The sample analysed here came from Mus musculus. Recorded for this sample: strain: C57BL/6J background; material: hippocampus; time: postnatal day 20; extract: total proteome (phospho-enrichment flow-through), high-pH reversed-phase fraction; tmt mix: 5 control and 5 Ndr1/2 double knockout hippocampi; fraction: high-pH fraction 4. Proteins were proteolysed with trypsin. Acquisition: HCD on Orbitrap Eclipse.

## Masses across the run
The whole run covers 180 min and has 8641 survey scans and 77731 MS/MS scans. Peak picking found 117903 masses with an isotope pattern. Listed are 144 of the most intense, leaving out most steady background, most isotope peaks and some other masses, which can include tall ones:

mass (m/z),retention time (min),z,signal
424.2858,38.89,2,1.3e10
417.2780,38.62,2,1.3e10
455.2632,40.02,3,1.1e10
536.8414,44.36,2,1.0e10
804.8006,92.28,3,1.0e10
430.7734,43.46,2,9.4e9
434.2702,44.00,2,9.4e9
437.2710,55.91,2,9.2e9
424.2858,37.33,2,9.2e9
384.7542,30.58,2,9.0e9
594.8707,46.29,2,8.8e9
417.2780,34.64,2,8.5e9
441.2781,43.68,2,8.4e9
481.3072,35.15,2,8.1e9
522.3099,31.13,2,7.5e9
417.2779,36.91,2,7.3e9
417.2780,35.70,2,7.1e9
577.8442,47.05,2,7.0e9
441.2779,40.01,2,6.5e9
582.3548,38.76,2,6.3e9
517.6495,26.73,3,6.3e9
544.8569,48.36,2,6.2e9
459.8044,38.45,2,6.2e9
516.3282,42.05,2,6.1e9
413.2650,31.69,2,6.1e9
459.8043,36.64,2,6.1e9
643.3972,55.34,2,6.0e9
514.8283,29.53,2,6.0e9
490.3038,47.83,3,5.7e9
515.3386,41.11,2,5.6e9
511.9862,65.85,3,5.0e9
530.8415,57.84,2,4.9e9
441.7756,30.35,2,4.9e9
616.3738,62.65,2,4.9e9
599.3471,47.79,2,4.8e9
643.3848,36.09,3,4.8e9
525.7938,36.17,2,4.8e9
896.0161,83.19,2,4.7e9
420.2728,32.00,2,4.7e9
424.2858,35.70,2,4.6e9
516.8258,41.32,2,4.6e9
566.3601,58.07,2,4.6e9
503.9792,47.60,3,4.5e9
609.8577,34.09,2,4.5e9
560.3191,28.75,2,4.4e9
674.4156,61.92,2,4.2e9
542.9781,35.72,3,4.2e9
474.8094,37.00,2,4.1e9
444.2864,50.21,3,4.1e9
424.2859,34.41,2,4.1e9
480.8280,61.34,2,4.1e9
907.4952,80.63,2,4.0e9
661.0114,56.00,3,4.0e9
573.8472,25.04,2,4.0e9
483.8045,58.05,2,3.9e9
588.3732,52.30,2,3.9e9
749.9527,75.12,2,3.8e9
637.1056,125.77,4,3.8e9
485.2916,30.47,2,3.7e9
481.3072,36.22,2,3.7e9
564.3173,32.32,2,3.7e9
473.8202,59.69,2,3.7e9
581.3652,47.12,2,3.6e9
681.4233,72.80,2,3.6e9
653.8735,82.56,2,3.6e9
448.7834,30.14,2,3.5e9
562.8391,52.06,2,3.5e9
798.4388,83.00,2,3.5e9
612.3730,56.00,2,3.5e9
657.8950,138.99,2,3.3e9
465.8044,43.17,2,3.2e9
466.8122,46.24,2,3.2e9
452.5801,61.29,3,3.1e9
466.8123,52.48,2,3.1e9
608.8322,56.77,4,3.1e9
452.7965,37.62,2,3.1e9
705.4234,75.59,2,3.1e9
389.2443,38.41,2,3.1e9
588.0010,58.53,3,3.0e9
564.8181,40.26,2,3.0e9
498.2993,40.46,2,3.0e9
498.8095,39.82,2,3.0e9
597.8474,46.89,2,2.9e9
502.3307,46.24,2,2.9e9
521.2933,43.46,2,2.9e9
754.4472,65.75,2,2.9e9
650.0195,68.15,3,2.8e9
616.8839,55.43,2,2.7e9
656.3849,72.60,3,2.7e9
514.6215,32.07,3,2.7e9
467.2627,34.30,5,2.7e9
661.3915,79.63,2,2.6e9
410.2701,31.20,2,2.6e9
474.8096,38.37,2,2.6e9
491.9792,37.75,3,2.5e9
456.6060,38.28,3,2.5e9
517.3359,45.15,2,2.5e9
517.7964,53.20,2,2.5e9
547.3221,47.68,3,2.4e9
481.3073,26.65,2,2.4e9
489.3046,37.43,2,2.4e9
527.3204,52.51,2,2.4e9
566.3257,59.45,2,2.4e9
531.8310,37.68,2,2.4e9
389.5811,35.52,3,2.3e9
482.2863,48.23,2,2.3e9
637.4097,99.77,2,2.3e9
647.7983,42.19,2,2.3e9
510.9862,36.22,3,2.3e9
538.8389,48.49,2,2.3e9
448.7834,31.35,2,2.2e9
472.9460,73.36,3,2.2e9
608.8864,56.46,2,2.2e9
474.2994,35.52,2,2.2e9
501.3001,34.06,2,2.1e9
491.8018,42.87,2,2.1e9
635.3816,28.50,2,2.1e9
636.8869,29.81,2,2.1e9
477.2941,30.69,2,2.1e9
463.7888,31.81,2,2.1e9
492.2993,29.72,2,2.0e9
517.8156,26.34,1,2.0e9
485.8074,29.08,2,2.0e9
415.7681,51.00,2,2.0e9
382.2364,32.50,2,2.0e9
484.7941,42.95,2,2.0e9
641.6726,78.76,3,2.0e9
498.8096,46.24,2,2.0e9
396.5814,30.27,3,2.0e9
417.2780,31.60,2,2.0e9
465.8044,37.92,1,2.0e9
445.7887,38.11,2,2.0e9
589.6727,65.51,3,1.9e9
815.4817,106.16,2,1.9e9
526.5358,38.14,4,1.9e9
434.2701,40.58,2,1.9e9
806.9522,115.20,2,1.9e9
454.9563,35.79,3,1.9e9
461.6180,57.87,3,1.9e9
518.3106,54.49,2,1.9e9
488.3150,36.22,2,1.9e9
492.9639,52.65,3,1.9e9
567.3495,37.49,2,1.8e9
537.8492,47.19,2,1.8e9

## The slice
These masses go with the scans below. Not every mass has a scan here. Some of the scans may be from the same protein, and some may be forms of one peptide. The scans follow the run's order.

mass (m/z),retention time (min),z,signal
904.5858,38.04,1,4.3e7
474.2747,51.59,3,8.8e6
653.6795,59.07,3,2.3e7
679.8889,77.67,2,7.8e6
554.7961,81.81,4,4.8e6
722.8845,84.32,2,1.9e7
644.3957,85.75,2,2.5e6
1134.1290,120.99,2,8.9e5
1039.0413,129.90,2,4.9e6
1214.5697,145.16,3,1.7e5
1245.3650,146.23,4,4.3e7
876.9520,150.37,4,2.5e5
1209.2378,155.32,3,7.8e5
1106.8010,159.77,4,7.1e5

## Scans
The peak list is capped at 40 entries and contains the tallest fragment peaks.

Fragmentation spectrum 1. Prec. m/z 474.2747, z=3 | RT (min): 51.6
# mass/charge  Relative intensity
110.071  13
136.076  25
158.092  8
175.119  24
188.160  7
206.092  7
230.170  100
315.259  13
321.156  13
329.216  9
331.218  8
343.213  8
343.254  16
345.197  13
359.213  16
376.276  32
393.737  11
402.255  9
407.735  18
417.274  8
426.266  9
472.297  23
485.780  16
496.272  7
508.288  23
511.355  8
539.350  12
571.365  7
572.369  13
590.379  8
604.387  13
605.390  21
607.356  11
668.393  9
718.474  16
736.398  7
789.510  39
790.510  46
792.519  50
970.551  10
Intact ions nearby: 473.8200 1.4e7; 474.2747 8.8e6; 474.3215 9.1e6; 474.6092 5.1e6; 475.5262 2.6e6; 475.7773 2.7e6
Leading candidate: [+229.1629]-RGIEEVGIYR
Probability correct: 99%
From: Active breakpoint cluster region-related protein (Abr, Q5SSL4)
Peak annotations: [(175.119, "y1"), (508.288, "y4"), (607.356, "y5"), (736.398, "y6"), (343.213, "b4++"), (407.735, "b5++"), (970.551, "b7"), (485.780, "b7++"), (158.092, "y1-NH3"), (321.156, "y2-NH3"), (426.266, "b2-NH3"), (539.350, "b3-NH3"), (668.393, "b4-NH3"), (136.076, "imm. Y"), (230.170, "cleaved tag")]

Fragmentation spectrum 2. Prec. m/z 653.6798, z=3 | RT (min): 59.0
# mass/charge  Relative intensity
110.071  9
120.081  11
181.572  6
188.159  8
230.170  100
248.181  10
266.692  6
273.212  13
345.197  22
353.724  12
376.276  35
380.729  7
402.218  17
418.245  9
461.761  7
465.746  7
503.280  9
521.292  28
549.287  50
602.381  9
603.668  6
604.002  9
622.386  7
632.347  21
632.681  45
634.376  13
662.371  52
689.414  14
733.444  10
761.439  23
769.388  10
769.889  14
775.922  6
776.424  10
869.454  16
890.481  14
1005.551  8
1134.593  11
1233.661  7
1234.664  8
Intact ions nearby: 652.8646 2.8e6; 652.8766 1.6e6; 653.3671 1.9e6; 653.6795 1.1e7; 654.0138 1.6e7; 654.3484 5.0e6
Leading candidate: [+229.1629]-DGFLVEM[+15.9949]SESSRK[+229.1629]
Probability correct: 99%
From: Active breakpoint cluster region-related protein (Abr, Q5SSL4)
Peak annotations: [(376.276, "y1"), (266.692, "y2++"), (353.724, "y4++"), (418.245, "y5++"), (461.761, "y6++"), (345.197, "b1"), (402.218, "b2"), (549.287, "b3"), (662.371, "b4"), (761.439, "b5"), (890.481, "b6"), (602.381, "y3-NH3"), (689.414, "y4-NH3"), (1005.551, "y7-CH4SO"), (1134.593, "y8-CH4SO"), (1233.661, "y9-CH4SO"), (521.292, "a3"), (634.376, "a4"), (733.444, "a5"), (632.347, "parent-CH4SO+++"), (120.081, "imm. F"), (230.170, "cleaved tag"), (632.681, "parent-CH4SO+++ isotope"), (1234.664, "y9-CH4SO isotope")]

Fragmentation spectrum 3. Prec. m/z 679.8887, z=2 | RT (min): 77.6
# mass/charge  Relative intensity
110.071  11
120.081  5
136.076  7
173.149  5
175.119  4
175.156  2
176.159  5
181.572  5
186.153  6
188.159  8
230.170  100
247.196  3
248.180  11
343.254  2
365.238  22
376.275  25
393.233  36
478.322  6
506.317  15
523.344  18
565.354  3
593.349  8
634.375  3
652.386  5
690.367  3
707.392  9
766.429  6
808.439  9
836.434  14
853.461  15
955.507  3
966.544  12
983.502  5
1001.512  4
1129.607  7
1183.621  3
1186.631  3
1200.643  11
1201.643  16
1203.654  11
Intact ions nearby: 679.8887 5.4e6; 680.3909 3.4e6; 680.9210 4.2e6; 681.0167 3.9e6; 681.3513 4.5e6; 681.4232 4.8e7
Leading candidate: [+229.1629]-YLSNEFK[+229.1629]
Probability correct: 99%
From: Calsyntenin-1 (Clstn1, Q9EPL2)
Peak annotations: [(376.275, "y1"), (523.344, "y2"), (652.386, "y3"), (766.429, "y4"), (853.461, "y5"), (966.544, "y6"), (393.233, "b1"), (506.317, "b2"), (593.349, "b3"), (707.392, "b4"), (836.434, "b5"), (983.502, "b6"), (634.375, "y3-H2O"), (690.367, "b4-NH3"), (365.238, "a1"), (478.322, "a2"), (565.354, "a3"), (808.439, "a5"), (955.507, "a6"), (120.081, "imm. F"), (136.076, "imm. Y"), (230.170, "cleaved tag")]

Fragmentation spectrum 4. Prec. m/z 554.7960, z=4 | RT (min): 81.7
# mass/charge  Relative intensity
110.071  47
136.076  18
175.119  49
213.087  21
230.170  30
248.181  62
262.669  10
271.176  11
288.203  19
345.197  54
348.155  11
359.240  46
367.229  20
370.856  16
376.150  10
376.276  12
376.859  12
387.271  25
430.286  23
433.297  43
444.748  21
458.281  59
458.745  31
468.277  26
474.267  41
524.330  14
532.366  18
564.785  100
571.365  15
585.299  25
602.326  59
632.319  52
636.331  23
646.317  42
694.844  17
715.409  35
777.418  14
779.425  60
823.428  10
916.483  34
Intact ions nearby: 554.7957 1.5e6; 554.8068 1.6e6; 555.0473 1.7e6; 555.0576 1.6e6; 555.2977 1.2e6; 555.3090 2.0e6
Leading candidate: [+229.1629]-HTPVDHPDYPLLQDALR
Probability correct: 99%
From: Active breakpoint cluster region-related protein (Abr, Q5SSL4)
Peak annotations: [(175.119, "y1"), (288.203, "y2"), (359.240, "y3"), (474.267, "y4"), (602.326, "y5"), (715.409, "y6"), (367.229, "b1"), (468.277, "b2"), (779.425, "b5"), (916.483, "b6"), (458.745, "b6++"), (564.785, "b8++"), (376.859, "b8+++"), (646.317, "b9++"), (694.844, "b10++"), (271.176, "y2-NH3"), (585.299, "y5-NH3"), (213.087, "internal PD"), (376.150, "internal PDY"), (110.071, "imm. H"), (136.076, "imm. Y"), (230.170, "cleaved tag")]

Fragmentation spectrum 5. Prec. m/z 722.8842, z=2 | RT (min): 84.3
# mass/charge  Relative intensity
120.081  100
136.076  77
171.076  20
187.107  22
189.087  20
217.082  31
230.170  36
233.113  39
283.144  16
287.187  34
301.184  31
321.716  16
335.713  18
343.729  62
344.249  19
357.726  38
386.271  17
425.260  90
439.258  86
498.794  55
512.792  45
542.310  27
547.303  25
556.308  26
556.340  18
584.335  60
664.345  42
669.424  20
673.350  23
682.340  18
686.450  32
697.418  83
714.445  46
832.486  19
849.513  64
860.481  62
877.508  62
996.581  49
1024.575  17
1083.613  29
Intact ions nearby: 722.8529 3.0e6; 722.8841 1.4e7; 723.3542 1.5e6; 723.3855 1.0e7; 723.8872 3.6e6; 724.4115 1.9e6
Leading candidate: [+229.1629]-RNTLYFSTDV
Probability correct: 99%
From: Active breakpoint cluster region-related protein (Abr, Q5SSL4)
Peak annotations: [(233.113, "y2"), (386.271, "b1"), (714.445, "b4"), (877.508, "b5"), (439.258, "b5++"), (1024.575, "b6"), (512.792, "b6++"), (556.308, "b7++"), (664.345, "b9++"), (584.335, "b3-NH3"), (697.418, "b4-NH3"), (860.481, "b5-NH3"), (547.303, "b7-H2O++"), (686.450, "a4"), (849.513, "a5"), (996.581, "a6"), (171.076, "internal ST-H2O"), (189.087, "internal ST"), (217.082, "internal TD"), (120.081, "imm. F"), (136.076, "imm. Y"), (230.170, "cleaved tag")]

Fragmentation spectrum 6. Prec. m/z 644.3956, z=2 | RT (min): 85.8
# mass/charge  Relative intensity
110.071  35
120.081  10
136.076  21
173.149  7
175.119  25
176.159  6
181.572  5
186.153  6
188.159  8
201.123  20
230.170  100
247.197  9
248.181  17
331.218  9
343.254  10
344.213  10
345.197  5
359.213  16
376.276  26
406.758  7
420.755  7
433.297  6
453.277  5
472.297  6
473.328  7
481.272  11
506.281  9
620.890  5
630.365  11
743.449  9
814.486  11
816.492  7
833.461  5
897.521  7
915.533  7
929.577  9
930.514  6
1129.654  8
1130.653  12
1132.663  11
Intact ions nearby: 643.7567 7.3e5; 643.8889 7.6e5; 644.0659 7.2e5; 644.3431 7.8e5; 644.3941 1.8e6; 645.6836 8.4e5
Leading candidate: [+229.1629]-EIGTLATVVR
Probability correct: 99%
From: ABI gene family member 3 (Abi3, Q8BYZ1)
Peak annotations: [(175.119, "y1"), (816.492, "y8"), (929.577, "y9"), (359.213, "b1"), (472.297, "b2"), (630.365, "b4"), (743.449, "b5"), (814.486, "b6"), (915.533, "b7"), (897.521, "b7-H2O"), (331.218, "a1"), (230.170, "cleaved tag")]

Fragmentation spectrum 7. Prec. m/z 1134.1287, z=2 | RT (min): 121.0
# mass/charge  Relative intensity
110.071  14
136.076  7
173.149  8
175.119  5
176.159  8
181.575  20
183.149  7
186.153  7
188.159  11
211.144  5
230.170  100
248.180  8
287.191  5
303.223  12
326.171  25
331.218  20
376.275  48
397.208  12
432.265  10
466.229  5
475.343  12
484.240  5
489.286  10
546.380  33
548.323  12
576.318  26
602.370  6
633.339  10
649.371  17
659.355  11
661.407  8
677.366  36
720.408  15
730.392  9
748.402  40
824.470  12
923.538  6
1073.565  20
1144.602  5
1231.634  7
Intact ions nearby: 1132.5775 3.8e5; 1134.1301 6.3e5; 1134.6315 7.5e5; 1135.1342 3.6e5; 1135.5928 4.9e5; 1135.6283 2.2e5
Leading candidate: [+229.1629]-TTGSTAPLDASLVYDAVK[+229.1629]
Probability correct: 99%
From: C-Jun-amino-terminal kinase-interacting protein 2 (Mapk8ip2, Q9ERE9)
Peak annotations: [(376.275, "y1"), (475.343, "y2"), (546.380, "y3"), (661.407, "y4"), (824.470, "y5"), (923.538, "y6"), (331.218, "b1"), (432.265, "b2"), (489.286, "b3"), (576.318, "b4"), (677.366, "b5"), (748.402, "b6"), (1073.565, "b9"), (1144.602, "b10"), (1231.634, "b11"), (659.355, "b5-H2O"), (730.392, "b6-H2O"), (303.223, "a1"), (548.323, "a4"), (649.371, "a5"), (720.408, "a6"), (183.149, "internal PL-CO"), (211.144, "internal PL"), (326.171, "internal PLD"), (397.208, "internal APLD"), (484.240, "internal PLDAS"), (136.076, "imm. Y"), (230.170, "cleaved tag")]

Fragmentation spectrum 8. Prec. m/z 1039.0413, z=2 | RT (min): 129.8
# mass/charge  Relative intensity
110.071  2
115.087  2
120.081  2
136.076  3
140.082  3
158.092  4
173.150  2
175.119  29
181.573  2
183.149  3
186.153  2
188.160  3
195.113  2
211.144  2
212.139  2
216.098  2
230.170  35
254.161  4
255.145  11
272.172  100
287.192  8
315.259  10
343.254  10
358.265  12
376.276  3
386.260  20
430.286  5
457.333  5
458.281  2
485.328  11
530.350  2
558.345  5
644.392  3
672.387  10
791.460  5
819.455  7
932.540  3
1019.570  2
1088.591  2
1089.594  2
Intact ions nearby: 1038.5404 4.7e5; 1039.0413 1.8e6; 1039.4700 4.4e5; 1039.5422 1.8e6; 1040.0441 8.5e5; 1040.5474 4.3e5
Leading candidate: [+229.1629]-ISQNFLSSINEDIDPR
Probability correct: 99%
From: Active breakpoint cluster region-related protein (Abr, Q5SSL4)
Peak annotations: [(175.119, "y1"), (272.172, "y2"), (343.254, "b1"), (430.286, "b2"), (558.345, "b3"), (672.387, "b4"), (819.455, "b5"), (932.540, "b6"), (1019.570, "b7"), (158.092, "y1-NH3"), (254.161, "y2-H2O"), (255.145, "y2-NH3"), (1088.591, "b8-H2O"), (315.259, "a1"), (530.350, "a3"), (644.392, "a4"), (791.460, "a5"), (216.098, "internal SQ"), (120.081, "imm. F"), (230.170, "cleaved tag"), (1089.594, "b8-H2O isotope")]

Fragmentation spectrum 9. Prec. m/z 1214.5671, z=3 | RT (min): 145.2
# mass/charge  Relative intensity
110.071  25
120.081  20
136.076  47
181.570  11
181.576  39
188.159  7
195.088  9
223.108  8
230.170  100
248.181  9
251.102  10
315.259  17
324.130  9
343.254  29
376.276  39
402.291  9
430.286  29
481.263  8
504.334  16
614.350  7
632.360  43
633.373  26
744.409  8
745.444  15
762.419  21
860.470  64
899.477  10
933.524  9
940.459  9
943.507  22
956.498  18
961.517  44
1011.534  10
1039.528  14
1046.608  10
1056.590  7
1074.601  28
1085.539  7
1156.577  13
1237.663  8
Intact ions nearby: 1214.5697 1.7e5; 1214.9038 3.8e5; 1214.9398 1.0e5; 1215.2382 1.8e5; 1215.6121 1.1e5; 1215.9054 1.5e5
Leading candidate: [+229.1629]-LSW[+15.9949]IDTLYSNFSYGAEDYDAEGHEEQK[+229.1629]
Probability correct: 90%
From: Active breakpoint cluster region-related protein (Abr, Q5SSL4)
Peak annotations: [(376.276, "y1"), (504.334, "y2"), (633.373, "y3"), (762.419, "y4"), (899.477, "y5"), (956.498, "y6"), (1085.539, "y7"), (1156.577, "y8"), (343.254, "b1"), (430.286, "b2"), (632.360, "b3"), (745.444, "b4"), (860.470, "b5"), (961.517, "b6"), (1074.601, "b7"), (1237.663, "b8"), (744.409, "y4-H2O"), (614.350, "b3-H2O"), (943.507, "b6-H2O"), (1056.590, "b7-H2O"), (315.259, "a1"), (402.291, "a2"), (933.524, "a6"), (1046.608, "a7"), (195.088, "internal GH"), (223.108, "internal YS-CO"), (251.102, "internal YS"), (324.130, "internal EGH"), (110.071, "imm. H"), (120.081, "imm. F"), (136.076, "imm. Y"), (230.170, "cleaved tag")]

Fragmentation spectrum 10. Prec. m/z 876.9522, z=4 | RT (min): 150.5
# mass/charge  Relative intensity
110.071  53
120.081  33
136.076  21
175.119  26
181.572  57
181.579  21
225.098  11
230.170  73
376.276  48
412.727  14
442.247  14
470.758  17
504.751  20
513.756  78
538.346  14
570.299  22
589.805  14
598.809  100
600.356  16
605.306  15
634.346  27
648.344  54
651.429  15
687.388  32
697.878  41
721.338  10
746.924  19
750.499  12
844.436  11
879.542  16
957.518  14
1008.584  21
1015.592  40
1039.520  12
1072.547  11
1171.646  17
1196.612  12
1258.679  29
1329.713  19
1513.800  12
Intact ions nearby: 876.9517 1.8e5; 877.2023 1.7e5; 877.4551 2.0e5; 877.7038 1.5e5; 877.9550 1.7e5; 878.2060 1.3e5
Leading candidate: [+229.1629]-GIEASHSDLGVVFTGVETM[+15.9949]ASYEEVLHLLR
Probability correct: 99%
From: Calsyntenin-1 (Clstn1, Q9EPL2)
Peak annotations: [(175.119, "y1"), (538.346, "y4"), (651.429, "y5"), (750.499, "y6"), (879.542, "y7"), (1008.584, "y8"), (1171.646, "y9"), (1258.679, "y10"), (1329.713, "y11"), (600.356, "b4"), (687.388, "b5"), (412.727, "b6++"), (513.756, "b8++"), (570.299, "b9++"), (1196.612, "b10"), (598.809, "b10++"), (648.344, "b11++"), (697.878, "b12++"), (1513.800, "y13-CH4SO"), (504.751, "b8-H2O++"), (589.805, "b10-H2O++"), (225.098, "internal SH"), (110.071, "imm. H"), (120.081, "imm. F"), (136.076, "imm. Y"), (230.170, "cleaved tag")]

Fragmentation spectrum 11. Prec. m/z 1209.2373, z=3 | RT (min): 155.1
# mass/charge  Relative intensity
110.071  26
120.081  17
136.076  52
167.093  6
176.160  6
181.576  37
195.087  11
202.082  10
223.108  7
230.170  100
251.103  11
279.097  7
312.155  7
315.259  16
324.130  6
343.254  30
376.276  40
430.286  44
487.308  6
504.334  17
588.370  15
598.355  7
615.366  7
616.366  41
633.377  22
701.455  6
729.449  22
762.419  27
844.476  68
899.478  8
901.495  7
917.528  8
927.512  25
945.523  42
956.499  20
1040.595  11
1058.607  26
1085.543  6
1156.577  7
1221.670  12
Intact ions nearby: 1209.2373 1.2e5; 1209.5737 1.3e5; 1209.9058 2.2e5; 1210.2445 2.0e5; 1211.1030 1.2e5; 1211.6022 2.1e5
Compared with scan 9, the neutral mass is about 15.99 Da lighter. The peaks in common include that scan's y1, y2, y3, y4, y5, y6, y7 and y8. Shifted by that mass: that scan's b3 to 616.366, b4 to 729.449, b5 to 844.476, b6 to 945.523, b7 to 1058.607.
Leading candidate: [+229.1629]-LSWIDTLYSNFSYGAEDYDAEGHEEQK[+229.1629]
Probability correct: 99%
From: Active breakpoint cluster region-related protein (Abr, Q5SSL4)
Peak annotations: [(376.276, "y1"), (504.334, "y2"), (633.377, "y3"), (762.419, "y4"), (899.478, "y5"), (956.499, "y6"), (1085.543, "y7"), (1156.577, "y8"), (343.254, "b1"), (430.286, "b2"), (616.366, "b3"), (729.449, "b4"), (844.476, "b5"), (945.523, "b6"), (1058.607, "b7"), (1221.670, "b8"), (487.308, "y2-NH3"), (615.366, "y3-H2O"), (598.355, "b3-H2O"), (927.512, "b6-H2O"), (1040.595, "b7-H2O"), (315.259, "a1"), (588.370, "a3"), (701.455, "a4"), (917.528, "a6"), (167.093, "internal GH-CO"), (195.087, "internal GH"), (202.082, "internal SN"), (223.108, "internal YS-CO"), (251.103, "internal YS"), (279.097, "internal DY"), (324.130, "internal EGH"), (110.071, "imm. H"), (120.081, "imm. F"), (136.076, "imm. Y"), (230.170, "cleaved tag")]

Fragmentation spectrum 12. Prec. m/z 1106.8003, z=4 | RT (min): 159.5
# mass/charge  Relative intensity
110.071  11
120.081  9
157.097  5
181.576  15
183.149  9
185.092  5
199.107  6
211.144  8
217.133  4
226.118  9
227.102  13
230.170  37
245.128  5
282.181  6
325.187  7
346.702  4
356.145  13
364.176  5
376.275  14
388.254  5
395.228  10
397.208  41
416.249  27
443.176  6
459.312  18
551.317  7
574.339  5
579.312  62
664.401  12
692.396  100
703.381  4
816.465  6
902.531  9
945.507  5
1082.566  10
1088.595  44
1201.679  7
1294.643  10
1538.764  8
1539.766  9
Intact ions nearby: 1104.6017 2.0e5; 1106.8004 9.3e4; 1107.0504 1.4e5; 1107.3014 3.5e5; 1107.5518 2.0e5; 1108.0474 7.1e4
Leading candidate: [+229.1629]-WYIPLADLVFPSPEESEASPQVHPFPDHELEDM[+15.9949]K[+229.1629]
Probability correct: 60%
Other contenders: something else, 40%
From: Active breakpoint cluster region-related protein (Abr, Q5SSL4), if the peptide is right
Peak annotations: [(376.275, "y1"), (416.249, "b1"), (579.312, "b2"), (692.396, "b3"), (902.531, "b5"), (1088.595, "b7"), (1201.679, "b8"), (459.312, "y2-CH4SO"), (574.339, "y3-CH4SO"), (703.381, "y4-CH4SO"), (816.465, "y5-CH4SO"), (945.507, "y6-CH4SO"), (1082.566, "y7-CH4SO"), (1294.643, "y9-CH4SO"), (1538.764, "y11-CH4SO"), (388.254, "a1"), (551.317, "a2"), (664.401, "a3"), (157.097, "internal PS-CO"), (183.149, "internal IP-CO"), (185.092, "internal PS"), (199.107, "internal PE-CO"), (211.144, "internal IP"), (217.133, "internal FP-CO"), (226.118, "internal PQ"), (227.102, "internal PE"), (245.128, "internal FP"), (282.181, "internal PLA"), (325.187, "internal PQV"), (356.145, "internal PEE"), (397.208, "internal PLAD"), (443.176, "internal SPEE"), (110.071, "imm. H"), (120.081, "imm. F"), (230.170, "cleaved tag"), (1539.766, "y11-CH4SO isotope")]

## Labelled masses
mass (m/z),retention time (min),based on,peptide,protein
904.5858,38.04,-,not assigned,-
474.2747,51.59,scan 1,[+229.1629]-RGIEEVGIYR,Abr
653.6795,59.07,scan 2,[+229.1629]-DGFLVEM[+15.9949]SESSRK[+229.1629],Abr
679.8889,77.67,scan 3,[+229.1629]-YLSNEFK[+229.1629],Clstn1
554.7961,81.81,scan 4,[+229.1629]-HTPVDHPDYPLLQDALR,Abr
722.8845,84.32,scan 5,[+229.1629]-RNTLYFSTDV,Abr
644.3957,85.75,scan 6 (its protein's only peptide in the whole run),[+229.1629]-EIGTLATVVR,Abi3 (rests on one peptide)
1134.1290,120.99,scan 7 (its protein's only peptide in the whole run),[+229.1629]-TTGSTAPLDASLVYDAVK[+229.1629],Mapk8ip2 (rests on one peptide)
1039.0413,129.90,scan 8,[+229.1629]-ISQNFLSSINEDIDPR,Abr
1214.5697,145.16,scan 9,[+229.1629]-LSW[+15.9949]IDTLYSNFSYGAEDYDAEGHEEQK[+229.1629],Abr
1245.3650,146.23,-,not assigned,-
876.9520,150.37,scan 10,[+229.1629]-GIEASHSDLGVVFTGVETM[+15.9949]ASYEEVLHLLR,Clstn1
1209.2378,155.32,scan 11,[+229.1629]-LSWIDTLYSNFSYGAEDYDAEGHEEQK[+229.1629],Abr
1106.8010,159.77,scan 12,[+229.1629]-WYIPLADLVFPSPEESEASPQVHPFPDHELEDM[+15.9949]K[+229.1629] (uncertain),"Abr, if the peptide is right"

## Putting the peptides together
- Scans 1, 2, 4, 5, 8, 9 and 11: 6 peptides of Active breakpoint cluster region-related protein (Abr, Q5SSL4). These scans cover residues 12-38, 256-288, 305-317, 674-683 and 850-859 of its 859 residues. Scan 12 may belong here too.
- Scans 3 and 10: 2 peptides of Calsyntenin-1 (Clstn1, Q9EPL2). These scans cover residues 747-776 and 801-807 of its 979 residues.